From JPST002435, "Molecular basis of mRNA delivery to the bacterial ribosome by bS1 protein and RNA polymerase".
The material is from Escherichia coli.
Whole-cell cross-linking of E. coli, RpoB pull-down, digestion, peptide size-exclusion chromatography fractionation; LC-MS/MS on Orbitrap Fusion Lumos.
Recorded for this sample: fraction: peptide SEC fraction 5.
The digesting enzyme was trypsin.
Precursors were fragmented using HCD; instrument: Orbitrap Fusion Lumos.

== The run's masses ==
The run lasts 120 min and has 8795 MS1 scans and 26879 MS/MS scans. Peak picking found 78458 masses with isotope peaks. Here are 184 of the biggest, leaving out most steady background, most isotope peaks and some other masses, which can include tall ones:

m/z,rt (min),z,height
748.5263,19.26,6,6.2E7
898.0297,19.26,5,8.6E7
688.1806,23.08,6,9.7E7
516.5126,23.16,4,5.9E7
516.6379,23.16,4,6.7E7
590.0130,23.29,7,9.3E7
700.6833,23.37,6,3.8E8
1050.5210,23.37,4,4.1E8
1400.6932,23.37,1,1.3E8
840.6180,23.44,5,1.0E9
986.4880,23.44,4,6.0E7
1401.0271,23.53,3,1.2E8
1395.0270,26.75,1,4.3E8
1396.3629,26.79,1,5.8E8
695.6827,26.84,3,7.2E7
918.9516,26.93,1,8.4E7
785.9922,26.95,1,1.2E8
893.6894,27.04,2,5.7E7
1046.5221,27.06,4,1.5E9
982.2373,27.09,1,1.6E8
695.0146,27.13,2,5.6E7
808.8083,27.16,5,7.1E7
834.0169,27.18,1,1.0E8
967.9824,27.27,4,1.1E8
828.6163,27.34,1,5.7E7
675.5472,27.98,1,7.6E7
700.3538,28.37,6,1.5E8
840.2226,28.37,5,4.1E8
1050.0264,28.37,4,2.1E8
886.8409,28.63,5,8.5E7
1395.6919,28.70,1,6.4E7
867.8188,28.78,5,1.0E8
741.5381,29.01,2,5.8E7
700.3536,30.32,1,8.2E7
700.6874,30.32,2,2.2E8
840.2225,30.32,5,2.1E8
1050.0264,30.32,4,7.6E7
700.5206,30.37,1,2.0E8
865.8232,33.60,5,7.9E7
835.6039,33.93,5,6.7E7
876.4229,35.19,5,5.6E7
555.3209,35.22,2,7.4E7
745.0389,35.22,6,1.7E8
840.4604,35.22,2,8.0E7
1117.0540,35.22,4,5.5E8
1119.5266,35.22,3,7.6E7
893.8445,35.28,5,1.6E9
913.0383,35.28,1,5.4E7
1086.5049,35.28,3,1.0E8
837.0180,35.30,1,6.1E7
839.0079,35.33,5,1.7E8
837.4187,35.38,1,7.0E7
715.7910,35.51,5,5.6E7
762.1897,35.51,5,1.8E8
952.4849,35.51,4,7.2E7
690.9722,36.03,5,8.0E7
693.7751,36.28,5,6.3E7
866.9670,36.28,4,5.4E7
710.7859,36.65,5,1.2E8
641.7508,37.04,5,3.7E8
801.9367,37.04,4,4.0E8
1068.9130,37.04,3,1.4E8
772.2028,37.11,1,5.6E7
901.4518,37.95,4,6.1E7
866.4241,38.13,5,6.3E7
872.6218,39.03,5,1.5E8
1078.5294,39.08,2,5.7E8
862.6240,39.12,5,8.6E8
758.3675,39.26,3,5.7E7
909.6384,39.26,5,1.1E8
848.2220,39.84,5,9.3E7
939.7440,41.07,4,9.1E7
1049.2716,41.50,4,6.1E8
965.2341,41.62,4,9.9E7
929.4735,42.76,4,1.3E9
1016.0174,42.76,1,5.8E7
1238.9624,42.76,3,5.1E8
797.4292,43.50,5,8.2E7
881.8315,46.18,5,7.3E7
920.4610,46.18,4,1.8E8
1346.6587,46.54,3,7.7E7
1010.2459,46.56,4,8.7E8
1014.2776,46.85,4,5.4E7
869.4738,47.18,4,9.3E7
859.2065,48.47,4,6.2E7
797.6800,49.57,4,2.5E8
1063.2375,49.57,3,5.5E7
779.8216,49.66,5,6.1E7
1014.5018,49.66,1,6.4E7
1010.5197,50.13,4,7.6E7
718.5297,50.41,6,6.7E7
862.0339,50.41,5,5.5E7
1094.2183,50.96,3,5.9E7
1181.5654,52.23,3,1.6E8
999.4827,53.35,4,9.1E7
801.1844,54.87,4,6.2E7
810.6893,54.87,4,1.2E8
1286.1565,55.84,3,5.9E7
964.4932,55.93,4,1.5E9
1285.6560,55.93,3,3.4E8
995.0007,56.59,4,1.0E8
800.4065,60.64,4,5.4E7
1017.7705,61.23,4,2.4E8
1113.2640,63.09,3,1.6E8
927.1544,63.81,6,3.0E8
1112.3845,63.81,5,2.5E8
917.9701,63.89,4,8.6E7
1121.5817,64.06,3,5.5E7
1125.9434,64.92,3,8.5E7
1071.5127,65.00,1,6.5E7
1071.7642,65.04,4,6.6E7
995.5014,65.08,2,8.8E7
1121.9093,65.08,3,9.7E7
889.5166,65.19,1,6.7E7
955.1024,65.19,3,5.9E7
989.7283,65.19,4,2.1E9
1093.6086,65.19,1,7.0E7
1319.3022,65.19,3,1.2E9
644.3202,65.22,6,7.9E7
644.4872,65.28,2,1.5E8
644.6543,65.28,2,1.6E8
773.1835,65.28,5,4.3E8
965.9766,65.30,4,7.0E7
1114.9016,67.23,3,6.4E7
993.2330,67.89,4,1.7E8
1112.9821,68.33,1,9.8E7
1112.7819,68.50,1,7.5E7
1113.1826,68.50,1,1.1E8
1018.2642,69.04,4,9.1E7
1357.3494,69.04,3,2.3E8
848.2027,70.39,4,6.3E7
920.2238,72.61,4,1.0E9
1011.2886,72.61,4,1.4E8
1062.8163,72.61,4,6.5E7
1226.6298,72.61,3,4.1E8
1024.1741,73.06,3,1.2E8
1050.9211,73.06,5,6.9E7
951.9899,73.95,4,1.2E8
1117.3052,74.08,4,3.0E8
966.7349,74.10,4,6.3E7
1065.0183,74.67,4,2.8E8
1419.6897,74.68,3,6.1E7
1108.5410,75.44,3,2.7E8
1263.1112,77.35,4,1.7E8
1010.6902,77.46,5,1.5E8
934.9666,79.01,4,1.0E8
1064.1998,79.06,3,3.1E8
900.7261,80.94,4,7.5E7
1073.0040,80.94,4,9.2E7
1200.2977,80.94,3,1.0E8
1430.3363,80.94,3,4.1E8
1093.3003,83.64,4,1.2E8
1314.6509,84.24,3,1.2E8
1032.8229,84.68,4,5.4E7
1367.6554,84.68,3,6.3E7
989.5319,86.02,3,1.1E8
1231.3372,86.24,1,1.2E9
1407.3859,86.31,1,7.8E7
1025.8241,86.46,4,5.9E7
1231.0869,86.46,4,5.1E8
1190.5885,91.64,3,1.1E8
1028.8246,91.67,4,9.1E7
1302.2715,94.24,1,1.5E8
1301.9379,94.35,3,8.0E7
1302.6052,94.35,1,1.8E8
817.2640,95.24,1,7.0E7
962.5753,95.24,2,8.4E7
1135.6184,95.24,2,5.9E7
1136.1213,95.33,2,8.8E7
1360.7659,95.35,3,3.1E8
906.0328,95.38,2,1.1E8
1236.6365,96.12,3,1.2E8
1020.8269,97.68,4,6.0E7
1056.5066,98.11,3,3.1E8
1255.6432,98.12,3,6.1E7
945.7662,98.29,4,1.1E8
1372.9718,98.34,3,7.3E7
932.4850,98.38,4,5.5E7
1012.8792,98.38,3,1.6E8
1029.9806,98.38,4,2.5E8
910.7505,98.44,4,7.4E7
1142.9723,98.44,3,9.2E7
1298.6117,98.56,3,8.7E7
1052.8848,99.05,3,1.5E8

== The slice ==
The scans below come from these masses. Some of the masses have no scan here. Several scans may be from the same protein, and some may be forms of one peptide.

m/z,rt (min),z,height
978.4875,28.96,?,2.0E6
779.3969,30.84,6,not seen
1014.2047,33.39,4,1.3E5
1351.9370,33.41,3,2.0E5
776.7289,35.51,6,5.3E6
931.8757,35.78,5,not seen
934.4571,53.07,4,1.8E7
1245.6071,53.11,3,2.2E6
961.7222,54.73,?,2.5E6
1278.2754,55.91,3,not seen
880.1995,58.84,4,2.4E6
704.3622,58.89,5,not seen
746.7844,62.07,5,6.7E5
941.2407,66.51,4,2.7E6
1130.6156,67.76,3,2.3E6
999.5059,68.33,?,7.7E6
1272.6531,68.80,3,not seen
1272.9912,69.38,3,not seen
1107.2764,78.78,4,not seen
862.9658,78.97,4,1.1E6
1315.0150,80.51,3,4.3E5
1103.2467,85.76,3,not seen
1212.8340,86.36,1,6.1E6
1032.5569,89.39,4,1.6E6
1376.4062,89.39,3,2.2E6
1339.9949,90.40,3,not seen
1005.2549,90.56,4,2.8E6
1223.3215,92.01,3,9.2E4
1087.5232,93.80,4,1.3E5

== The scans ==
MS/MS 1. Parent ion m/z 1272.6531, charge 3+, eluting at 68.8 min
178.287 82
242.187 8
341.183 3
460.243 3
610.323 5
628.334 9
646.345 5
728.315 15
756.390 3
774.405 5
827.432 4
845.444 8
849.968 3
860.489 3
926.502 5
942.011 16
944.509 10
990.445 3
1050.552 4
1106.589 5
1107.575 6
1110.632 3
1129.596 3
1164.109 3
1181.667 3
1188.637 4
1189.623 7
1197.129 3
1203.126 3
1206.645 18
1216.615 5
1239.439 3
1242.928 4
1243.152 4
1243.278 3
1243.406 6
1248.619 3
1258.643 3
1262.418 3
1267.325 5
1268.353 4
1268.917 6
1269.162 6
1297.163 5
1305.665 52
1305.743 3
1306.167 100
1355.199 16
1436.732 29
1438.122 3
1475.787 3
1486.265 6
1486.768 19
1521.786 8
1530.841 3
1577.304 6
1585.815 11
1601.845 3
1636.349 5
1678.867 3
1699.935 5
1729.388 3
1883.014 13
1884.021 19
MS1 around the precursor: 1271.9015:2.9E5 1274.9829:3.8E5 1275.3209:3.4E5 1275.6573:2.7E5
Fragment annotation:
860.489	y8
1110.632	y10 +HL
1181.667	y11 +A
1530.841	y14 +TTF
849.968	y16^2 +PA
1883.014	y18 +PS
942.011	y18^2
1106.589	y21^2 +LTD
1164.109	y22^2 +D
1305.665	y25^2 +PAD
1355.199	y26^2 +V
1436.732	y27^2 +Y
1486.265	y28^2 +V
1521.786	y29^2 +A
1585.815	y30^2 +Q
1678.867	y32^2 +SV
1729.388	y33^2 +T
460.243	b5
646.345	b7 +SV
774.405	b8 +Q
845.444	b9 +A
944.509	b10 +V
1107.575	b11 +Y
1206.645	b12 +V
1248.619	y24-17^2
1297.163	y25-17^2
1577.304	y30-17^2
341.183	b4-18
628.334	b7-18
756.390	b8-18
827.432	b9-18
926.502	b10-18
1188.637	b12-18
1189.623	b12-17
1306.167	y25^2+i
1486.768	y28^2+i
1884.021	y18+i
Best hit: TGSITSVQAVYVPADDLTDPSPATTFAHLDATVVLSR
Chance of being right: 0.90
Next best: none close
Source protein: ATP synthase subunit beta (atpD, P0ABB6)

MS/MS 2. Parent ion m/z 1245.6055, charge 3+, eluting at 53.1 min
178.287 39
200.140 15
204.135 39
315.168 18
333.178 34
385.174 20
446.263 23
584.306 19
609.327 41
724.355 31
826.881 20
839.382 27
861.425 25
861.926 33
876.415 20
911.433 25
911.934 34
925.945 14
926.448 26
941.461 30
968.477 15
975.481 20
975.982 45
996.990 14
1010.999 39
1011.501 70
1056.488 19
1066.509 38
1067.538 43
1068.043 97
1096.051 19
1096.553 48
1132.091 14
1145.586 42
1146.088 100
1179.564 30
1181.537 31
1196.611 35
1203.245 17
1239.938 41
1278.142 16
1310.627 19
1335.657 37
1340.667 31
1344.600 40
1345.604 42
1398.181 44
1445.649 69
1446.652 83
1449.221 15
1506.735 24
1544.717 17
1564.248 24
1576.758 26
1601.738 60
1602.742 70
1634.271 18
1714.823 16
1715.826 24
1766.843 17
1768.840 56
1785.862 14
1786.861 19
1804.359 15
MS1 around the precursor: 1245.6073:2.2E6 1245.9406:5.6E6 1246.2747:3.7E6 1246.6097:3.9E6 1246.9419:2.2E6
Fragment annotation:
204.135	y2 +GK
333.178	y3 +E
446.263	y4 +L
609.327	y5 +Y
724.355	y6 +D
839.382	y7 +D
1066.509	y9 +NI
1181.537	y10 +D
1344.600	y11 +Y
1445.649	y12 +T
1544.717	y13 +V
1601.738	y14 +G
1714.823	y15 +L
1785.862	y16 +A
200.140	b2 +KA
584.306	b6
941.461	b9 +LED
1056.488	b10 +D
861.425	b16^2
925.945	b17^2 +E
975.481	b18^2 +V
1010.999	b19^2 +A
1067.538	b20^2 +L
1096.051	b21^2 +G
1145.586	b22^2 +V
315.168	y3-18
1768.840	y16-17
1239.938	p-17^3
385.174	int PTAD
861.926	b16^2+i
926.448	b17^2+i
975.982	b18^2+i
1011.501	b19^2+i
1068.043	b20^2+i
1096.553	b21^2+i
1146.088	b22^2+i
1345.604	y11+i
1446.652	y12+i
1602.742	y14+i
1715.826	y15+i
1786.861	y16+i
Best hit: KAPTADLEDDRPSLPDEVALGVTYDNIDDYLEGK
Chance of being right: 0.99
Next best: none close
Source protein: NH(3)-dependent NAD(+) synthetase (nadE, P18843)

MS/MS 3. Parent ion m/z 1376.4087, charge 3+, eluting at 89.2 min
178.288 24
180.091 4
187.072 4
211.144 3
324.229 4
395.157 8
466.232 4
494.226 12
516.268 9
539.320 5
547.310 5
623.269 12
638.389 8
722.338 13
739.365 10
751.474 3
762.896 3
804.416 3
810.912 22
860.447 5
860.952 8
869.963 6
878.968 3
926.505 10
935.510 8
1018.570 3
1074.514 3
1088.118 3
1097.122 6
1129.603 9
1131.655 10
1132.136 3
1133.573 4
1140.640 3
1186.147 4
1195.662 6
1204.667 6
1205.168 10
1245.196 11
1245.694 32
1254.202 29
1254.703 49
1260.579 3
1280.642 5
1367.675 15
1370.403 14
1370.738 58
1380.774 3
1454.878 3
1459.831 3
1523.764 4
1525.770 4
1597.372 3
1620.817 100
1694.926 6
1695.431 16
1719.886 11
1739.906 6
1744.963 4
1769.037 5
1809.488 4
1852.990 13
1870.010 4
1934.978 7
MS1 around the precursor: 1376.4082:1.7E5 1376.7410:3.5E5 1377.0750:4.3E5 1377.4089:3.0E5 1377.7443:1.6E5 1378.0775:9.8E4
Fragment annotation:
547.310	y5
1133.573	y10
1280.642	y11 +F
1367.675	y12 +S
1523.764	y14 +GV
1620.817	y15 +P
810.912	y15^2
1719.886	y16 +V
860.447	y16^2
1934.978	y18 +SQ
1129.603	y21^2 +PLL
1186.147	y22^2 +L
1694.926	y33^2
739.365	b7
878.968	b18^2
1870.010	b19 +L
935.510	b19^2
1097.122	b22^2 +PLL
1140.640	b23^2 +S
1204.667	b24^2 +Q
1254.202	b25^2 +V
1380.774	b28^2 +PGV
395.157	b4-17
494.226	b5-17
623.269	b6-17
722.338	b7-17
1525.770	b16-17
762.896	b16-18^2
1739.906	b18-17
869.963	b18-18^2
1852.990	b19-17
926.505	b19-18^2
1088.118	b22-18^2
1195.662	b24-18^2
1245.196	b25-18^2
1245.694	b25-17^2
1370.403	p-18^3
1370.738	p-17^3
187.072	int GE
211.144	int LP
324.229	int ILP
539.320	int PLLSQ
638.389	int PLLSQV
860.952	y16^2+i
1205.168	b24^2+i
1254.703	b25^2+i
1695.431	y33^2+i
Best hit: QPGEVEVPVIGGHSGVTILPLLSQVPGVSFTEQEVADLTK
Chance of being right: 0.90
Next best: none close
Source protein: Malate dehydrogenase (mdh, P61891)

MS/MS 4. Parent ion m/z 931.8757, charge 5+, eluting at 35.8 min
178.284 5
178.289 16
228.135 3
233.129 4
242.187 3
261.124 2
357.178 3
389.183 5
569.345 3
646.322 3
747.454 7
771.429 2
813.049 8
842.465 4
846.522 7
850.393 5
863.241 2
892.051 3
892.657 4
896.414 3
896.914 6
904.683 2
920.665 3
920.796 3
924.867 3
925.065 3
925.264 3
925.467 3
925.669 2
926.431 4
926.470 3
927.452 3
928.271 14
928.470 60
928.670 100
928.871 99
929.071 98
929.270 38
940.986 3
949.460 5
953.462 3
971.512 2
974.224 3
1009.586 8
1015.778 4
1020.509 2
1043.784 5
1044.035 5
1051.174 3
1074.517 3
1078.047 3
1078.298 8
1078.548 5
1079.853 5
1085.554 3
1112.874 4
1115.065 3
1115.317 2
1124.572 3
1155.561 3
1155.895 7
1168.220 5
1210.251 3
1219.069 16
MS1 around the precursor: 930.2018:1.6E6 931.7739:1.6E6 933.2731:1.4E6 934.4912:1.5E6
Fragment annotation:
747.454	y6
846.522	y7 +V
1009.586	y8 +Y
569.345	y9^2 +K
1085.554	y28^3
892.051	y38^5
928.271	p-18^5
928.470	p-17^5
928.670	p-17^5+i
928.871	p-17^5+2i
929.071	p-17^5+3i
Best hit: QAFHDASFMLRPAHQQQVADILRDPEASENDKYVALQFLR
Chance of being right: 0.60
Next best: none close
Source protein: Fumarate hydratase class I, aerobic (fumA, Q8X4P8), if the peptide is right

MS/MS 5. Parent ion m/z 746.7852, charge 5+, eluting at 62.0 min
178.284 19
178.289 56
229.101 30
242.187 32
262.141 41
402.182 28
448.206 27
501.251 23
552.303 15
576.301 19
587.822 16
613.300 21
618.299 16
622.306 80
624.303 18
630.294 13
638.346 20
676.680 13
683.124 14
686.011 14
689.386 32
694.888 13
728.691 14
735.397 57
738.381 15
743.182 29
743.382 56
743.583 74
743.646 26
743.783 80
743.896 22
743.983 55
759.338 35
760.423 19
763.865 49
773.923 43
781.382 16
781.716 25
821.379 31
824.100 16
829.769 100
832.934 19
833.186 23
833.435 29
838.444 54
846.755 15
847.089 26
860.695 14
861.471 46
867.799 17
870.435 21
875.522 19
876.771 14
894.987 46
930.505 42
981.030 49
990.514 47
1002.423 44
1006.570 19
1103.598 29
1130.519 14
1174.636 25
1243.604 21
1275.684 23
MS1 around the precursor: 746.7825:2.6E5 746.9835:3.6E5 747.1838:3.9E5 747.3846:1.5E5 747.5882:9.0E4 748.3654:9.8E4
Fragment annotation: no assignments
Best hit: unknown

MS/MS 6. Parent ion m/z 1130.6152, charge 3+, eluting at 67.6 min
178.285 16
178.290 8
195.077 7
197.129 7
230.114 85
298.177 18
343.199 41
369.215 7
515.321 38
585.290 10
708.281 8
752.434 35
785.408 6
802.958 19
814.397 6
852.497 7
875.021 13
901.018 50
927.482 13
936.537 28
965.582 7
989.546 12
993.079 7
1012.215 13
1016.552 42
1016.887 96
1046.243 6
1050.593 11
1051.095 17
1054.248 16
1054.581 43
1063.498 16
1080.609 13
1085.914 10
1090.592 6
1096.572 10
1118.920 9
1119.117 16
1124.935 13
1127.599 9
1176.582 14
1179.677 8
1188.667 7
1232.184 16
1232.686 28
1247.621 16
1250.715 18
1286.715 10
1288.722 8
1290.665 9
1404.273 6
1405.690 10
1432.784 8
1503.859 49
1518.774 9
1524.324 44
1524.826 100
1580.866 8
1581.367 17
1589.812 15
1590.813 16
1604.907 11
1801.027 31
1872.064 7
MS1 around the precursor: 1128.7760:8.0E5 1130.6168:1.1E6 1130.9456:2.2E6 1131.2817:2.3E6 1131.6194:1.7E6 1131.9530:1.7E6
Fragment annotation:
515.321	y5
852.497	y8 +SHI
965.582	y9 +L
1080.609	y10 +D
1179.677	y11 +V
1250.715	y12 +A
1503.859	y15 +PGV
752.434	y15^2
1604.907	y16 +T
802.958	y16^2
1801.027	y18 +PV
901.018	y18^2
1872.064	y19 +A
936.537	y19^2
993.079	y20^2 +I
1050.593	y21^2 +D
1188.667	y23^2 +LY
1232.184	y24^2 +S
1288.722	y25^2 +L
1524.324	y30^2
1016.552	y30^3
1580.866	y31^2 +L
1054.248	y31^3
230.114	b2 +TQ
343.199	b3 +L
814.397	b8
927.482	b9 +L
1127.599	b11 +SL
1290.665	b12 +Y
1405.690	b13 +D
1518.774	b14 +I
1589.812	b15 +A
1124.935	p-17^3
197.129	int PV
298.177	int LPS
369.215	int APVT
585.290	int PSGSE[Methyl]L
1016.887	y30^3+i
1051.095	y21^2+i
1054.581	y31^3+i
1232.686	y24^2+i
1524.826	y30^2+i
1581.367	y31^2+i
1590.813	b15+i
Best hit: TQLPSGSE[Methyl]LSLYDIAPVTPGVAVDLSHIPTAVK
Chance of being right: 0.85
Next best: none close
Source protein: Malate dehydrogenase (mdh, P61891)

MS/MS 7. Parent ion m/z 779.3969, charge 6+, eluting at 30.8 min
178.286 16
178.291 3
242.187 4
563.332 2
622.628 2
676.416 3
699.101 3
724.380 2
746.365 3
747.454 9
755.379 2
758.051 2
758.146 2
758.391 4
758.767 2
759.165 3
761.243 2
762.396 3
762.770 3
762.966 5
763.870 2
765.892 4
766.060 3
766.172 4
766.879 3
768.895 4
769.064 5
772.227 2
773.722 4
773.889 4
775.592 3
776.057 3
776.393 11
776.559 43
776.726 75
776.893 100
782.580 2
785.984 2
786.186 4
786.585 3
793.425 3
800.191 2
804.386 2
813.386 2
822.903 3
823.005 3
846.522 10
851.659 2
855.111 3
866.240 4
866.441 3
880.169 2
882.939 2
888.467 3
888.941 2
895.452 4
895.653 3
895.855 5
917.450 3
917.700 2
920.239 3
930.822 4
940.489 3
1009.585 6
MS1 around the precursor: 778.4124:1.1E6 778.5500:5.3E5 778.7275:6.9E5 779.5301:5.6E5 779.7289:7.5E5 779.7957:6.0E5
Fragment annotation:
563.332	y4
676.416	y5 +L
747.454	y6 +A
846.522	y7 +V
1009.585	y8 +Y
940.489	y16^2
855.111	y22^3
930.822	y24^3 +QV
758.051	y39^6
813.386	b14^2
804.386	b14-18^2
776.393	p-18^6
776.559	p-17^6
776.726	p-17^6+i
776.893	p-17^6+2i
Best hit: QAFHDASFM[Oxidation]LRPAHQQQVADILRDPEASENDKYVALQFLR
Chance of being right: 0.60
Next best: none close
Source protein: Fumarate hydratase class I, aerobic (fumA, Q8X4P8), if the peptide is right

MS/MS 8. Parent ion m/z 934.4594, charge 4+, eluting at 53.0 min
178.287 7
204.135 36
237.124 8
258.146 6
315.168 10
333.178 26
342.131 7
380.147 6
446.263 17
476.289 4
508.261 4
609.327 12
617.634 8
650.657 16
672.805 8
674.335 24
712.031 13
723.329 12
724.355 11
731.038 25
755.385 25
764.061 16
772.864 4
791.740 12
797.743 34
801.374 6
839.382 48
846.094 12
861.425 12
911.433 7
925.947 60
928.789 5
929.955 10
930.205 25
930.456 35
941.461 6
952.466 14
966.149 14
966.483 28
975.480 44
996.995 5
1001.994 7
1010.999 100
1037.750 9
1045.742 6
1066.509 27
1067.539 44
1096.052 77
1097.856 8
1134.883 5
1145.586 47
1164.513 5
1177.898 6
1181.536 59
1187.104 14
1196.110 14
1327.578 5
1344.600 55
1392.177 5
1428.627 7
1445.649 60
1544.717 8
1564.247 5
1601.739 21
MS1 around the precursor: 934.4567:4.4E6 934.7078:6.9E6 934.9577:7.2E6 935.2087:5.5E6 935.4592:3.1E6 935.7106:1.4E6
The same neutral mass as scan 2, at another charge and at about the same time. Shared peaks include that scan's y6, y7, y9, y10, y11, y12, y13 and y14.
Fragment annotation:
204.135	y2 +GK
333.178	y3 +E
446.263	y4 +L
609.327	y5 +Y
724.355	y6 +D
839.382	y7 +D
952.466	y8 +I
1066.509	y9 +N
1181.536	y10 +D
1344.600	y11 +Y
672.805	y11^2
1445.649	y12 +T
723.329	y12^2
1544.717	y13 +V
772.864	y13^2
1601.739	y14 +G
801.374	y14^2
941.461	b9
755.385	b14^2
861.425	b16^2 +PD
925.947	b17^2 +E
617.634	b17^3
975.480	b18^2 +V
650.657	b18^3
1010.999	b19^2 +A
674.335	b19^3
1067.539	b20^2 +L
712.031	b20^3
1096.052	b21^2 +G
731.038	b21^3
1145.586	b22^2 +V
764.061	b22^3
1196.110	b23^2 +T
797.743	b23^3
1392.177	b26^2 +YDN
966.149	b27^3 +I
1134.883	b31^3
1177.898	b32^3 +E
315.168	y3-18
1164.513	y10-17
1327.578	y11-17
1428.627	y12-17
966.483	b18-18^2
1001.994	b19-18^2
1187.104	b23-18^2
929.955	p-18^4
930.205	p-17^4
258.146	int GVT
342.131	int PDE
380.147	int TYD
930.456	p-17^4+i
Best hit: KAPTADLEDDRPSLPDEVALGVTYDNIDDYLEGK
Chance of being right: 0.99
Next best: none close
Source protein: NH(3)-dependent NAD(+) synthetase (nadE, P18843)

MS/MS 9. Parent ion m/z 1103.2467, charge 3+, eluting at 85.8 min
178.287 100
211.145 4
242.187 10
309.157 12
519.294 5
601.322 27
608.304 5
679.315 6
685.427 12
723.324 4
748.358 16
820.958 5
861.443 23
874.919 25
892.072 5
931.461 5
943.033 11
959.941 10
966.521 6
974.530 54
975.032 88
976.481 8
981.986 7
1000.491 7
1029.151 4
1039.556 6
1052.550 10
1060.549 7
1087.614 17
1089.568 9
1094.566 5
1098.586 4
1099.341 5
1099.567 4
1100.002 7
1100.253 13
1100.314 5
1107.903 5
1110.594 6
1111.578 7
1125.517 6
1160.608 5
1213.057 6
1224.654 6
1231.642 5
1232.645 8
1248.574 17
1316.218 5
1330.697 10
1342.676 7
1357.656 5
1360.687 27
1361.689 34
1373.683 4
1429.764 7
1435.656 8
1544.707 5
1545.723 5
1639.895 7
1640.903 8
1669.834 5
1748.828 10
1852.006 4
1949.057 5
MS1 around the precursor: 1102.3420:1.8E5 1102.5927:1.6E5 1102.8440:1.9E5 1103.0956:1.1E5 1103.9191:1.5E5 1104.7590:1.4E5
Fragment annotation:
601.322	y5
748.358	y6 +M[Oxidation]
861.443	y7 +I
974.530	y8 +I
1087.614	y9 +L
1330.697	y11 +NE
1429.764	y12 +V
1639.895	y14 +PL
679.315	b6
976.481	b9 +PSI
1089.568	b10 +I
1160.608	b11 +A
1231.642	b12 +A
1360.687	b13 +E
1342.676	b13-18
309.157	int PPN
519.294	int PPNPL
1232.645	b12+i
1361.689	b13+i
1640.903	y14+i
Best hit: FIGMTEPSIIAAEPPNPLVNELIIM[Oxidation]PDIEK
Chance of being right: 0.90
Next best: none close
Source protein: Pyrimidine/purine nucleotide 5'-monophosphate nucleosidase (ppnN, P0ADS0)

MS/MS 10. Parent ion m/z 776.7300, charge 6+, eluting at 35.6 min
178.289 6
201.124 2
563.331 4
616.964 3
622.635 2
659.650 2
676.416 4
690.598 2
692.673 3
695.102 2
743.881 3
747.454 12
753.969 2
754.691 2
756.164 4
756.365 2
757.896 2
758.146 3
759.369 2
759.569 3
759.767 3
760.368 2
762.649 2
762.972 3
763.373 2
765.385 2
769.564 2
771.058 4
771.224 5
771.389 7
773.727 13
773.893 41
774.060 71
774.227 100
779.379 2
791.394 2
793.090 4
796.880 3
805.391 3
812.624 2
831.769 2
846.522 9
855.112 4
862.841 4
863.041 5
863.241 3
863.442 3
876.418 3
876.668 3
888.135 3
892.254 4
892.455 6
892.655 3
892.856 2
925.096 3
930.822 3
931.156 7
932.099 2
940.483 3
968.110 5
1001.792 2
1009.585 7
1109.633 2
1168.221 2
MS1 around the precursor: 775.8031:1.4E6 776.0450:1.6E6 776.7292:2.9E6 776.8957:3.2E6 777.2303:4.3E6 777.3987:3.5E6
Fragment annotation:
563.331	y4
676.416	y5 +L
747.454	y6 +A
846.522	y7 +V
1009.585	y8 +Y
940.483	y16^2
793.090	y20^3
855.112	y22^3 +AD
888.135	y23^3 +V
930.822	y24^3 +Q
805.391	b14^2
622.635	b16^3 +QQ
760.368	b20^3
796.880	b14-17^2
773.727	p-18^6
773.893	p-17^6
774.060	p-17^6+i
774.227	p-17^6+2i
931.156	y24^3+i
Best hit: QAFHDASFMLRPAHQQQVADILRDPEASENDKYVALQFLR
Chance of being right: 0.90
Next best: none close
Source protein: Fumarate hydratase class I, aerobic (fumA, Q8X4P8)

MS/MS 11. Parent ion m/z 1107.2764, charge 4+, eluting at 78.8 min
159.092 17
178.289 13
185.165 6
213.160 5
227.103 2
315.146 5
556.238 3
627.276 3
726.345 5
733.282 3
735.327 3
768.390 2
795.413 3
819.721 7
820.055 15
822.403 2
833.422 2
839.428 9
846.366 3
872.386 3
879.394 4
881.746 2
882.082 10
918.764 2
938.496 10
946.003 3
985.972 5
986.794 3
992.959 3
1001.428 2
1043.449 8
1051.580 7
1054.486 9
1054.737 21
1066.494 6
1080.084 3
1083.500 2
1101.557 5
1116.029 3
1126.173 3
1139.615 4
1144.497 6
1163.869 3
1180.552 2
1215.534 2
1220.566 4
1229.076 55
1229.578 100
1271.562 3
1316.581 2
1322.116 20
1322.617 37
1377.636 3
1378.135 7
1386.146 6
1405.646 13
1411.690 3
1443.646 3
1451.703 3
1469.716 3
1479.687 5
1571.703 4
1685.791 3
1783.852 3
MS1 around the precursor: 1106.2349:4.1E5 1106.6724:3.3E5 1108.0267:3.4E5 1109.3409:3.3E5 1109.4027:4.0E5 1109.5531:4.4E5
Fragment annotation:
735.327	y5
872.386	y6 +H
1001.428	y7 +E
1271.562	y10 +GNV
1443.646	y12 +TA
1571.703	y13 +Q
992.959	y16^2 +NWL
1066.494	y17^2 +F
1116.029	y18^2 +V
1180.552	y19^2 +E
1229.076	y20^2 +P
819.721	y20^3
1322.116	y21^2 +W
881.746	y21^3
1386.146	y22^2 +Q
213.160	b2 +VL
768.390	b7
839.428	b8 +A
938.496	b9 +V
1051.580	b10 +I
1469.716	b14
1783.852	b16 +WQ
627.276	y10-18^2
1220.566	y20-17^2
1377.636	y22-17^2
822.403	b8-17
1451.703	b14-18
185.165	a2
556.238	int PDNTQ
159.092	imm. W
820.055	y20^3+i
1229.578	y20^2+i
1322.617	y21^2+i
1378.135	y22-17^2+i
Best hit: VLPDNTQAVIDESSWQWPEVFNWLQTAGNVEHHEMYR
Chance of being right: 0.99
Next best: none close
Source protein: Phosphoribosylformylglycinamidine cyclo-ligase (purM, P08178)

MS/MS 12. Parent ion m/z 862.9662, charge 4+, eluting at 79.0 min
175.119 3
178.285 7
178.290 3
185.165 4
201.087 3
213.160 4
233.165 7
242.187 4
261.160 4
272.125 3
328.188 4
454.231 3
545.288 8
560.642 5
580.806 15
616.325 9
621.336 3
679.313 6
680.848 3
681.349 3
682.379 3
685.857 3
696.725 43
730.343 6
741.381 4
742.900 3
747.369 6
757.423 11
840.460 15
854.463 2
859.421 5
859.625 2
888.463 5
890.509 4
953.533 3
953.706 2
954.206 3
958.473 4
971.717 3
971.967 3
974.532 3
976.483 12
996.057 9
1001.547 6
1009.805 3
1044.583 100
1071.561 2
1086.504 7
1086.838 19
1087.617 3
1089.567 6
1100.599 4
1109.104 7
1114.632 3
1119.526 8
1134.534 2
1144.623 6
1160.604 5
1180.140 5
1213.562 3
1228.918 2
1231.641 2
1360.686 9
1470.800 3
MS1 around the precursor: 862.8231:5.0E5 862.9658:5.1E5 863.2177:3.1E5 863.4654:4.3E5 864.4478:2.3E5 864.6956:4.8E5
Fragment annotation:
175.119	y1 +R
757.423	y6
888.463	y7 +M
1001.547	y8 +I
1114.632	y9 +I
1470.800	y12 +NEL
890.509	y15^2 +PLV
996.057	y17^2 +PN
1044.583	y18^2 +P
696.725	y18^3
1109.104	y19^2 +E
1144.623	y20^2 +A
1180.140	y21^2 +A
261.160	b2 +FI
679.313	b6
976.483	b9 +PSI
1089.567	b10 +I
1160.604	b11 +A
1231.641	b12 +A
1360.686	b13 +E
1100.599	y19-17^2
958.473	b9-18
1071.561	b10-18
233.165	a2
185.165	int LV-28
201.087	int AE
213.160	int LV
272.125	int AAE
Best hit: FIGMTEPSIIAAEPPNPLVNELIIMPDIEKR as its M+1 isotope
Chance of being right: 0.99
Next best: none close
Source protein: Pyrimidine/purine nucleotide 5'-monophosphate nucleosidase (ppnN, P0ADS0)

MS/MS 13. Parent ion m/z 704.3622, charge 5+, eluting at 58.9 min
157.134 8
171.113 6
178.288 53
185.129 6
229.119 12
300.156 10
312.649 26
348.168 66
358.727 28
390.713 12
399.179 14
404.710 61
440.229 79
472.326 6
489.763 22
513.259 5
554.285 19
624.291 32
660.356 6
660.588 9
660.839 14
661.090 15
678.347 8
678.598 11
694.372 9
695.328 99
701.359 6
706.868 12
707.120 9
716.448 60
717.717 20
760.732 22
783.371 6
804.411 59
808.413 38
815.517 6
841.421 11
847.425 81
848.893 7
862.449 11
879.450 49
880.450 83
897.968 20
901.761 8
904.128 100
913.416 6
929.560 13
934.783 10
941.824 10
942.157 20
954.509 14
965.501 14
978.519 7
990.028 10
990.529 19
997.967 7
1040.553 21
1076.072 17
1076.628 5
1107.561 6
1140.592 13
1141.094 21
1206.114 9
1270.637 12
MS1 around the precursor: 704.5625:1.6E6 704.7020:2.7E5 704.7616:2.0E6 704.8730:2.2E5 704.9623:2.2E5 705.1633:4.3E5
Fragment annotation:
472.326	y4
716.448	y6 +PF
358.727	y6^2
815.517	y7 +V
929.560	y8 +N
1076.628	y9 +F
862.449	y14^2
897.968	y15^2 +A
954.509	y16^2 +I
990.028	y17^2 +A
660.356	y17^3
1040.553	y18^2 +T
1076.072	y19^2 +A
717.717	y19^3
1140.592	y20^2 +E
760.732	y20^3
1206.114	y21^2 +M
804.411	y21^3
1270.637	y22^2 +E
847.425	y22^3
880.450	y23^3 +V
904.128	y24^3 +A
941.824	y25^3 +I
965.501	y26^3 +A
399.179	b3 +HNF
624.291	b5 +PQ
312.649	b5^2
695.328	b6 +A
348.168	b6^2
808.413	b7 +I
404.710	b7^2
879.450	b8 +A
440.229	b8^2
978.519	b9 +V
489.763	b9^2
1107.561	b10 +E
554.285	b10^2
901.761	b24^3
934.783	b25^3 +V
157.134	int AI-28
171.113	int AV
185.129	int AI
229.119	int VE
300.156	int AVE
942.157	y25^3+i
990.529	y17^2+i
1141.094	y20^2+i
Best hit: HNFPQAIAVEMEATAIAHVC[Carbamidomethyl]HNFNVPFVVVR
Chance of being right: 0.99
Next best: none close
Source protein: 5'-methylthioadenosine/S-adenosylhomocysteine nucleosidase (mtnN, P0AF14)

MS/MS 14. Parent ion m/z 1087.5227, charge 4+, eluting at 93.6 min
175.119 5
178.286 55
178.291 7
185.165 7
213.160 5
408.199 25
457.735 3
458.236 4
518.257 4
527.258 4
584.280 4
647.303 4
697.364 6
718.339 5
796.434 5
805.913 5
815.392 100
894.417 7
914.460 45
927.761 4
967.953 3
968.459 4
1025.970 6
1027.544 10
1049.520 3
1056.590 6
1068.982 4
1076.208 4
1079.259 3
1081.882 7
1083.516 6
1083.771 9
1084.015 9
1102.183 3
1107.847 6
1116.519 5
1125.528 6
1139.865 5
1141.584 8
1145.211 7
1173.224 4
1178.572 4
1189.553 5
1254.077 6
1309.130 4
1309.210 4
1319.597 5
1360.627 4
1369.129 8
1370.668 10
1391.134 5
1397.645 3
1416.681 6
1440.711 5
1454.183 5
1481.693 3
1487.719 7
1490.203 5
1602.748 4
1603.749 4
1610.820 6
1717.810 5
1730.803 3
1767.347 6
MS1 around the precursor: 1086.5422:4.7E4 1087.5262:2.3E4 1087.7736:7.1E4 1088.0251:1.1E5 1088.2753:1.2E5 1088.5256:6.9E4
Fragment annotation:
175.119	y1 +R
518.257	y4 +DLD
647.303	y5 +E
718.339	y6 +A
815.392	y7 +P
408.199	y7^2
914.460	y8 +V
457.735	y8^2
1027.544	y9 +I
1141.584	y10 +N
1440.711	y13 +ANN
1610.820	y15 +GL
805.913	y15^2
1049.520	y19^2
1309.130	y24^2
213.160	b2 +IV
1416.681	b13
1487.719	b14 +A
1602.748	b15 +D
1730.803	b16 +Q
894.417	b17^2 +G
967.953	b18^2 +F
1068.982	b20^2 +DS
1125.528	b21^2 +L
1189.553	b22^2 +Q
1254.077	b23^2 +E
1319.597	b24^2 +M
1369.129	b25^2 +V
1397.645	b26^2 +G
1454.183	b27^2 +L
1603.749	b30^2 +ANN
1116.519	b21-18^2
1360.627	b25-17^2
185.165	a2
458.236	y8^2+i
968.459	b18^2+i
Best hit: IVEDMASGLSHYLADQGFDSLQEMVGLANNNIVPAEDLDR
Chance of being right: 0.99
Next best: none close
Source protein: NAD-dependent dihydropyrimidine dehydrogenase subunit PreA (preA, Q8X643)

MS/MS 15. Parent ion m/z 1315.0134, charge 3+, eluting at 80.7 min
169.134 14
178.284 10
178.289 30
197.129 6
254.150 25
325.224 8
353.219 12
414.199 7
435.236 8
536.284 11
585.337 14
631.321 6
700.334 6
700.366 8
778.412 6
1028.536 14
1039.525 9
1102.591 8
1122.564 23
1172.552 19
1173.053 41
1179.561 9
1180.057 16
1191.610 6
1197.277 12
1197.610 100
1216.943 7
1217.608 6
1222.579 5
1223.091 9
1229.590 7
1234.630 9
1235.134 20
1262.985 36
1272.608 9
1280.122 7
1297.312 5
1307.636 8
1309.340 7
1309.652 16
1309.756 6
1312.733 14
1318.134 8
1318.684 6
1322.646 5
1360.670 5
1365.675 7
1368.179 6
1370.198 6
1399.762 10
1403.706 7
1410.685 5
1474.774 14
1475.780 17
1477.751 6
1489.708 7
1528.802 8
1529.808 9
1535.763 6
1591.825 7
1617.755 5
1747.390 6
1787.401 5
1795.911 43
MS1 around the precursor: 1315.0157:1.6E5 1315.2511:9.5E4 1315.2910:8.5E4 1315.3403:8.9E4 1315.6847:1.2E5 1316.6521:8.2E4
Fragment annotation:
631.321	y5
1102.591	y10
1312.733	y12 +PL
1399.762	y13 +S
1528.802	y14 +E
1028.536	y19^2
1235.134	y23^2
1370.198	y26^2 +NGV
1747.390	y33^2
1795.911	y34^2 +P
1262.985	y36^3 +PV
254.150	b3 +GVP
353.219	b4 +V
1318.684	b13
1474.774	b15 +GV
1787.401	y34-17^2
325.224	a4
1309.340	p-17^3
414.199	int PTTN
1475.780	b15+i
1529.808	y14+i
Best hit: GVPVPPGC[Carbamidomethyl]LIDVNGVPTTNPAVMQ[Deamidated]ESPLGSLLTFAEHK
Chance of being right: 0.70
Next best: GVPVPPGC[Carbamidomethyl]LIDVNGVPTTN[Deamidated]PAVMQESPLGSLLTFAEHK (0.10)
Source protein: Hydroxycarboxylate dehydrogenase B (hcxB, P58409), if the peptide is right

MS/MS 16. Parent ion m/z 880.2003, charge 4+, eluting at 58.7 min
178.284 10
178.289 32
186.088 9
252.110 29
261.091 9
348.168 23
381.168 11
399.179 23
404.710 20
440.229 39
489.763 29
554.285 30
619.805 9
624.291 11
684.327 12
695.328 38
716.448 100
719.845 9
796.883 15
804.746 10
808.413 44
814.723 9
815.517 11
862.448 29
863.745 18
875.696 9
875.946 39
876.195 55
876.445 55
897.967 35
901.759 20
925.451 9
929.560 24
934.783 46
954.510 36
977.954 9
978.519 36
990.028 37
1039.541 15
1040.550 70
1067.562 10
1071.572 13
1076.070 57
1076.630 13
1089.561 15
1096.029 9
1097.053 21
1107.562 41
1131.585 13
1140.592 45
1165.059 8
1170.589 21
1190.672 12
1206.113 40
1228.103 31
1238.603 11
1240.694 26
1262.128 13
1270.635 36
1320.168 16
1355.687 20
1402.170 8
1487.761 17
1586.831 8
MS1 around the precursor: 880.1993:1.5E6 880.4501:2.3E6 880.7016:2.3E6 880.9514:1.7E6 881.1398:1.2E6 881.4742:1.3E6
Same neutral mass as scan 13, in a different charge state and at about the same time. The peaks in common include scan 13's y15^2, y16^2, y17^2, y18^2, y19^2, y20^2, y21^2 and y22^2.
Fragment annotation:
716.448	y6
815.517	y7 +V
929.560	y8 +N
1076.630	y9 +F
1190.672	y10 +N
1487.761	y12 +C[Carbamidomethyl]H
1586.831	y13 +V
862.448	y14^2 +H
897.967	y15^2 +A
954.510	y16^2 +I
990.028	y17^2 +A
1040.550	y18^2 +T
1076.070	y19^2 +A
1140.592	y20^2 +E
1206.113	y21^2 +M
1270.635	y22^2 +E
1320.168	y23^2 +V
1355.687	y24^2 +A
1089.561	y29^3
252.110	b2 +HN
399.179	b3 +F
624.291	b5 +PQ
695.328	b6 +A
348.168	b6^2
808.413	b7 +I
404.710	b7^2
440.229	b8^2 +A
978.519	b9 +V
489.763	b9^2
1107.562	b10 +E
554.285	b10^2
1238.603	b11 +M
619.805	b11^2
684.327	b12^2 +E
719.845	b13^2 +A
1096.029	b20^2
814.723	b22^3 +HN
863.745	b23^3 +F
901.759	b24^3 +N
934.783	b25^3 +V
1067.562	y19-17^2
1131.585	y20-18^2
1262.128	y22-17^2
381.168	b3-18
796.883	b15-18^2
875.696	p-18^4
875.946	p-17^4
261.091	int EM
876.195	p-17^4+i
876.445	p-17^4+2i
Best hit: HNFPQAIAVEMEATAIAHVC[Carbamidomethyl]HNFNVPFVVVR
Chance of being right: 0.99
Next best: none close
Source protein: 5'-methylthioadenosine/S-adenosylhomocysteine nucleosidase (mtnN, P0AF14)

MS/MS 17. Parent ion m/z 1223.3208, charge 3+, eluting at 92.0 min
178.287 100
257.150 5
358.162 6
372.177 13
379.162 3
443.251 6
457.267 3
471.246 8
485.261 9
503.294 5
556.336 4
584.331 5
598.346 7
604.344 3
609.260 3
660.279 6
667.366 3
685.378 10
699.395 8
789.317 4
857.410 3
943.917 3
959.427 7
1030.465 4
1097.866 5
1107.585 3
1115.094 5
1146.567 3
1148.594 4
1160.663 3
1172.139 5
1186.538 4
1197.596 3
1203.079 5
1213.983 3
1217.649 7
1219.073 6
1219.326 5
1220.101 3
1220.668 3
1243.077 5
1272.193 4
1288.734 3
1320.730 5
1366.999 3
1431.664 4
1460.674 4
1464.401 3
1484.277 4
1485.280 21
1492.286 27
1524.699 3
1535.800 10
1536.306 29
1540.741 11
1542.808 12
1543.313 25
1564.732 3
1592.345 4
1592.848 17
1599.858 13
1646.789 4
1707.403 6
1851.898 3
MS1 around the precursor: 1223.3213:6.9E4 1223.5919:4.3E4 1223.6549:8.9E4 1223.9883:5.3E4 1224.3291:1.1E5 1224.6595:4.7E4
Fragment annotation:
503.294	y5
604.344	y6 +T
1160.663	y12
1107.585	y23^2
1220.668	y25^2 +II
1485.280	y30^2
1535.800	y31^2 +T
1592.345	y32^2 +I
257.150	b2 +LE[Methyl]
372.177	b3 +D
485.261	b4 +I
598.346	b5 +I
699.395	b6 +T
457.267	a4
1217.649	p-17^3
1536.306	y31^2+i
Best hit: LE[Methyl]DIITPMDVSIIGC[Carbamidomethyl]VVNGPGEALVSTLGVTGGNKK
Chance of being right: 0.35
Next best: none close
Source protein: 4-hydroxy-3-methylbut-2-en-1-yl diphosphate synthase (flavodoxin) (ispG, P62622), if the peptide is right

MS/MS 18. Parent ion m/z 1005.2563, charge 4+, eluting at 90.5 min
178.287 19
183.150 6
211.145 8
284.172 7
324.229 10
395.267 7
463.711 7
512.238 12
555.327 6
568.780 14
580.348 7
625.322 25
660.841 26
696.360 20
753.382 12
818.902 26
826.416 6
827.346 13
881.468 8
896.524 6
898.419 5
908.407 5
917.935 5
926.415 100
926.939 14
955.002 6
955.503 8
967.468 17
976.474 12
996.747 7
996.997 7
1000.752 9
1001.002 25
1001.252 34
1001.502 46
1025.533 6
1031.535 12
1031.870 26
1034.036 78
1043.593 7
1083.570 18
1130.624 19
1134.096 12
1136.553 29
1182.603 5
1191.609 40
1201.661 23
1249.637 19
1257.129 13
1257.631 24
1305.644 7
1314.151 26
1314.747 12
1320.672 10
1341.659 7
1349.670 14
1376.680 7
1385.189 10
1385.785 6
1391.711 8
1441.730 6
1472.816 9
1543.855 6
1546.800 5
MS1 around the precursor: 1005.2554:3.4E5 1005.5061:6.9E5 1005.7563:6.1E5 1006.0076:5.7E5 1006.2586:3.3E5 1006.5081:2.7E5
Fragment annotation:
284.172	y2 +HK
555.327	y5 +TAV
896.524	y8 +DIL
1043.593	y9 +F
1130.624	y10 +S
1201.661	y11 +A
1314.747	y12 +L
1385.785	y13 +A
1472.816	y14 +S
1543.855	y15 +A
881.468	y17^2 +SM
955.002	y18^2 +F
1034.036	y20^2 +GT
1083.570	y21^2 +V
1134.096	y22^2 +T
1191.609	y23^2 +D
1257.129	y24^2 +M
1314.151	y25^2 +N
1349.670	y26^2 +A
1385.189	y27^2 +A
1441.730	y28^2 +I
1546.800	y30^2 +PI
1031.535	y30^3
827.346	b8
926.415	b9 +V
463.711	b9^2
512.238	b10^2 +P
1136.553	b11 +I
568.780	b11^2
1249.637	b12 +I
625.322	b12^2
1320.672	b13 +A
660.841	b13^2
1391.711	b14 +A
696.360	b14^2
753.382	b15^2 +N
818.902	b16^2 +M
926.939	b18^2 +DT
976.474	b19^2 +V
1182.603	y23-18^2
1305.644	y25-17^2
1376.680	y27-17^2
908.407	b9-18
917.935	b18-18^2
967.468	b19-18^2
898.419	a9
1000.752	p-18^4
1001.002	p-17^4
183.150	int PI-28
211.145	int PI
324.229	int PII
395.267	int PIIA
580.348	int PIIAAN
955.503	y18^2+i
1001.252	p-17^4+i
1001.502	p-17^4+2i
1031.870	y30^3+i
1257.631	y24^2+i
Best hit: HSGQSWSGVPIIAANMDTVGTFSMASALASFDILTAVHK
Chance of being right: 0.99
Next best: none close
Source protein: GMP reductase (guaC, P60560)

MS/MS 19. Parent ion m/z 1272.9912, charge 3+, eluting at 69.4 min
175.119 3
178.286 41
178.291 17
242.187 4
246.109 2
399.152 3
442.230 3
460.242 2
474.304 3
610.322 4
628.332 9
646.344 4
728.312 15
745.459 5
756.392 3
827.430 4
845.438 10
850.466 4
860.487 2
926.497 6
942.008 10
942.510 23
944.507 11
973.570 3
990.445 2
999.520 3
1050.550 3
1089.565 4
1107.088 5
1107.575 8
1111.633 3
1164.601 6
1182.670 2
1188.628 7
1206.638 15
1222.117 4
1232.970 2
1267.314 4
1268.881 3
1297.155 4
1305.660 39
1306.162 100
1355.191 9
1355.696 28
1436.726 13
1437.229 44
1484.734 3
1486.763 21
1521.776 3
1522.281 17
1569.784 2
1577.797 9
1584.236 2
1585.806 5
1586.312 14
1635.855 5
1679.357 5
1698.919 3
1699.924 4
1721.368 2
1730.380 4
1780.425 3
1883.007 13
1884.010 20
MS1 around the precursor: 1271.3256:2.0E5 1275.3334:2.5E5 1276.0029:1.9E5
Fragment annotation: no assignments
Best hit: unassigned

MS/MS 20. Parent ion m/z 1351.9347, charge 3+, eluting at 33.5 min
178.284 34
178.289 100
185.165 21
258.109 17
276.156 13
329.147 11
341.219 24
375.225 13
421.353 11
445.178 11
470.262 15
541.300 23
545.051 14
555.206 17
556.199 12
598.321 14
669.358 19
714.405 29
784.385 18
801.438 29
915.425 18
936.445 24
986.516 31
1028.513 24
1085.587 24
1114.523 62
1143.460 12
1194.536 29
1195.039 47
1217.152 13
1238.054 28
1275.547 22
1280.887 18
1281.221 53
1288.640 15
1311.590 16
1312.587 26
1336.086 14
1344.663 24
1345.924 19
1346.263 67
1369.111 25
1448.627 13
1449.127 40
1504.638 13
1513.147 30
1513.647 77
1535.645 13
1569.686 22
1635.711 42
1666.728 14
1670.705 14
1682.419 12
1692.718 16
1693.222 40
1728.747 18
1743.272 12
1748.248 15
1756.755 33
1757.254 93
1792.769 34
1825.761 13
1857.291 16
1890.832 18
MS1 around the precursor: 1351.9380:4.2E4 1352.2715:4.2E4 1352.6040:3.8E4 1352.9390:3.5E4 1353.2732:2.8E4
Fragment annotation:
276.156	y2 +EK
375.225	y3 +V
714.405	y6 +PEL
801.438	y7 +S
986.516	y9 +GQ
1085.587	y10 +V
1344.663	y13 +GSD
936.445	y18^2
1114.523	y21^2 +PQM
1194.536	y22^2 +C[Carbamidomethyl]
1238.054	y23^2 +S
1311.590	y24^2 +F
1369.111	y25^2 +N[Deamidated]
1449.127	y26^2 +C[Carbamidomethyl]
1513.647	y27^2 +E
1635.711	y29^2 +MI
1693.222	y30^2 +D
1728.747	y31^2 +A
1757.254	y32^2 +G
1792.769	y33^2 +A
1857.291	y34^2 +E
1281.221	y35^3 +Q
341.219	b3 +LVQ
470.262	b4 +E
541.300	b5 +A
598.321	b6 +G
669.358	b7 +A
784.385	b8 +D
915.425	b9 +M
1028.513	b10 +I
1666.728	b15
1670.705	b31^2
1504.638	y27-18^2
1748.248	y32-18^2
185.165	a2
1345.924	p-18^3
1346.263	p-17^3
258.109	int QE
329.147	int QEA
1195.039	y22^2+i
Best hit: LVQEAGADMIEC[Carbamidomethyl]N[Deamidated]FSC[Carbamidomethyl]PQMTSHAMGSDVGQSPELVEK
Chance of being right: 0.95
Next best: none close
Source protein: NAD-dependent dihydropyrimidine dehydrogenase subunit PreA (preA, Q8X643)

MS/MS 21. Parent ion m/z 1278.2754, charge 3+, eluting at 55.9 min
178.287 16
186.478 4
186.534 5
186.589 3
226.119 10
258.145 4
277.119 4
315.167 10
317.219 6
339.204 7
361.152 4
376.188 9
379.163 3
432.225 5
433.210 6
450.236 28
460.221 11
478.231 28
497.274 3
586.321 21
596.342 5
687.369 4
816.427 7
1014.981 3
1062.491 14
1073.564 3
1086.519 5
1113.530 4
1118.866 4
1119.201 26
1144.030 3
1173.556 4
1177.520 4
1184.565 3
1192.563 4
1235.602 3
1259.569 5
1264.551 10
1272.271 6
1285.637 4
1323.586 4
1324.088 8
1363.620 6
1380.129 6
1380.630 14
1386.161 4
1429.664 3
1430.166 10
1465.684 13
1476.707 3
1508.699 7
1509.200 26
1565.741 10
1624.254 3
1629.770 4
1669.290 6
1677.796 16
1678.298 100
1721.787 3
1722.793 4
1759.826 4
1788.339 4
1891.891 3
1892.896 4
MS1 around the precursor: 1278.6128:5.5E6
Fragment annotation: no assignments
Best hit: unknown

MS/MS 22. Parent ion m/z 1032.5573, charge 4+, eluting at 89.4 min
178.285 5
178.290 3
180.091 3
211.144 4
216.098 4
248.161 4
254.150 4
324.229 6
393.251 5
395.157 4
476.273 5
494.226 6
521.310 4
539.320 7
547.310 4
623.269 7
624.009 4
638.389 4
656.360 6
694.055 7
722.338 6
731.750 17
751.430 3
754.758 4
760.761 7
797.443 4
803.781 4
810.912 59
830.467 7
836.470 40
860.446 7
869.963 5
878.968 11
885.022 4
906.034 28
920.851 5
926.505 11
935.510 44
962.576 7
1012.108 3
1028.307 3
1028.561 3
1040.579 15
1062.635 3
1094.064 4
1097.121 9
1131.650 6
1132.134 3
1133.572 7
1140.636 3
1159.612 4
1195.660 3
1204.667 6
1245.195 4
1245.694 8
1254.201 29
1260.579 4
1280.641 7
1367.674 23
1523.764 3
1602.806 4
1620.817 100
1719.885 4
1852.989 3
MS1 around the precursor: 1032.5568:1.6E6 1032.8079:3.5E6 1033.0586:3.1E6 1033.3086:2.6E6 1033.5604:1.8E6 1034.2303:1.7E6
Same neutral mass as scan 3, in a different charge state and at about the same time. Shared peaks include that scan's y10, y11, y12, y14, y15, y15^2, y16 and y16^2.
Fragment annotation:
248.161	y2 +TK
476.273	y4 +DL
547.310	y5 +A
1133.572	y10
1280.641	y11 +F
1367.674	y12 +S
1523.764	y14 +GV
1620.817	y15 +P
810.912	y15^2
1719.885	y16 +V
860.446	y16^2
878.968	b18^2
935.510	b19^2 +L
1040.579	b21^2 +PL
1097.121	b22^2 +L
1140.636	b23^2 +S
1204.667	b24^2 +Q
1254.201	b25^2 +V
1602.806	y15-18
395.157	b4-17
494.226	b5-17
623.269	b6-17
722.338	b7-17
869.963	b18-18^2
1852.989	b19-17
926.505	b19-18^2
1132.134	b23-17^2
1195.660	b24-18^2
1245.195	b25-18^2
1245.694	b25-17^2
1028.307	p-17^4
211.144	int LP
216.098	int SQ
254.150	int VPG
324.229	int ILP
539.320	int PLLSQ
638.389	int PLLSQV
1028.561	p-17^4+i
Best hit: QPGEVEVPVIGGHSGVTILPLLSQVPGVSFTEQEVADLTK
Chance of being right: 0.90
Next best: none close
Source protein: Malate dehydrogenase (mdh, P61891)

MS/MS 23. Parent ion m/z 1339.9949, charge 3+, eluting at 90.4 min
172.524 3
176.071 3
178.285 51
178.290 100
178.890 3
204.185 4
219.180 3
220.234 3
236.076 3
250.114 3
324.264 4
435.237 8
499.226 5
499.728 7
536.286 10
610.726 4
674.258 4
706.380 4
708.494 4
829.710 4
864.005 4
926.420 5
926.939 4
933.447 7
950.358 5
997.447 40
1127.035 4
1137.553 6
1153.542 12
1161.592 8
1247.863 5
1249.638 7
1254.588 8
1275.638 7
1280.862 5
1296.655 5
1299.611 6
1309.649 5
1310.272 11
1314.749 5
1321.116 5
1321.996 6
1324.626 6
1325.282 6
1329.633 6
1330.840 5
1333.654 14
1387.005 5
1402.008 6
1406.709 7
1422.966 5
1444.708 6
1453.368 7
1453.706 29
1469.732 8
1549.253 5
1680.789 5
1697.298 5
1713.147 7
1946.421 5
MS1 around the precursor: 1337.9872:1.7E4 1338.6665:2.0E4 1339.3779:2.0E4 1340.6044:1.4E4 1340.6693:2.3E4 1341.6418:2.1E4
The same neutral mass as scan 18, at another charge and at about the same time. Shared peaks include scan 18's b9, b12, b18^2 and y12.
Fragment annotation:
1314.749	y12
926.420	b9
1249.638	b12 +PII
926.939	b18^2
1444.708	b29^2
Best hit: HSGQSWSGVPIIAANMDTVGTFSMASALASFDILTAVHK
Chance of being right: 0.60
Next best: none close
Source protein: GMP reductase (guaC, P60560), if the peptide is right

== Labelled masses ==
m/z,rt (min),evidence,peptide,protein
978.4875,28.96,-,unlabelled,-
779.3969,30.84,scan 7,QAFHDASFM[Oxidation]LRPAHQQQVADILRDPEASENDKYVALQFLR (uncertain),"fumA, if the peptide is right"
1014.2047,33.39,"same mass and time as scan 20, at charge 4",LVQEAGADMIEC[Carbamidomethyl]N[Deamidated]FSC[Carbamidomethyl]PQMTSHAMGSDVGQSPELVEK,preA
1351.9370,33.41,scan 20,LVQEAGADMIEC[Carbamidomethyl]N[Deamidated]FSC[Carbamidomethyl]PQMTSHAMGSDVGQSPELVEK,preA
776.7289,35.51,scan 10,QAFHDASFMLRPAHQQQVADILRDPEASENDKYVALQFLR,fumA
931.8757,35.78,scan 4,QAFHDASFMLRPAHQQQVADILRDPEASENDKYVALQFLR (uncertain),"fumA, if the peptide is right"
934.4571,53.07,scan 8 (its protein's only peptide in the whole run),KAPTADLEDDRPSLPDEVALGVTYDNIDDYLEGK,nadE (rests on one peptide)
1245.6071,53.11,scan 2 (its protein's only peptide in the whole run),KAPTADLEDDRPSLPDEVALGVTYDNIDDYLEGK,nadE (rests on one peptide)
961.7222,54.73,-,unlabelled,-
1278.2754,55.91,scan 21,unlabelled,-
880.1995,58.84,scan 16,HNFPQAIAVEMEATAIAHVC[Carbamidomethyl]HNFNVPFVVVR,mtnN
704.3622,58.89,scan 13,HNFPQAIAVEMEATAIAHVC[Carbamidomethyl]HNFNVPFVVVR,mtnN
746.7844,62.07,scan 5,unlabelled,-
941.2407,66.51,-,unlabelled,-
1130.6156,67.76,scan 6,TQLPSGSE[Methyl]LSLYDIAPVTPGVAVDLSHIPTAVK,mdh
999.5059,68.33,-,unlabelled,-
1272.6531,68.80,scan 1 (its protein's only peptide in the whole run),TGSITSVQAVYVPADDLTDPSPATTFAHLDATVVLSR,atpD (rests on one peptide)
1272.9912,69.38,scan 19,unlabelled,-
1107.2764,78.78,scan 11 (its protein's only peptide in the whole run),VLPDNTQAVIDESSWQWPEVFNWLQTAGNVEHHEMYR,purM (rests on one peptide)
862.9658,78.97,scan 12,FIGMTEPSIIAAEPPNPLVNELIIMPDIEKR as its M+1 isotope,ppnN
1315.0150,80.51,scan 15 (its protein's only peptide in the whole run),GVPVPPGC[Carbamidomethyl]LIDVNGVPTTNPAVMQ[Deamidated]ESPLGSLLTFAEHK (uncertain),"hcxB, if the peptide is right (rests on one peptide)"
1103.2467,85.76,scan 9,FIGMTEPSIIAAEPPNPLVNELIIM[Oxidation]PDIEK,ppnN
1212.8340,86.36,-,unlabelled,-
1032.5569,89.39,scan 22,QPGEVEVPVIGGHSGVTILPLLSQVPGVSFTEQEVADLTK,mdh
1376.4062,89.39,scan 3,QPGEVEVPVIGGHSGVTILPLLSQVPGVSFTEQEVADLTK,mdh
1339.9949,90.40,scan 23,HSGQSWSGVPIIAANMDTVGTFSMASALASFDILTAVHK (uncertain),"guaC, if the peptide is right"
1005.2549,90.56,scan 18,HSGQSWSGVPIIAANMDTVGTFSMASALASFDILTAVHK,guaC
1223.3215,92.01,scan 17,LE[Methyl]DIITPMDVSIIGC[Carbamidomethyl]VVNGPGEALVSTLGVTGGNKK (only a guess),"ispG, if the peptide is right"
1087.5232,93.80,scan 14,IVEDMASGLSHYLADQGFDSLQEMVGLANNNIVPAEDLDR,preA

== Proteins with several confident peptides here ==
- Scans 3, 6 and 22: 2 peptides of Malate dehydrogenase (mdh, P61891). These scans cover residues 22-54 and 165-204 of its 312 residues.
- Scans 9 and 12: 2 peptides of Pyrimidine/purine nucleotide 5'-monophosphate nucleosidase (ppnN, P0ADS0). These scans cover residues 211-241 of its 454 residues.
- Scans 14 and 20: 2 peptides of NAD-dependent dihydropyrimidine dehydrogenase subunit PreA (preA, Q8X643). These scans cover residues 122-158 and 292-331 of its 411 residues.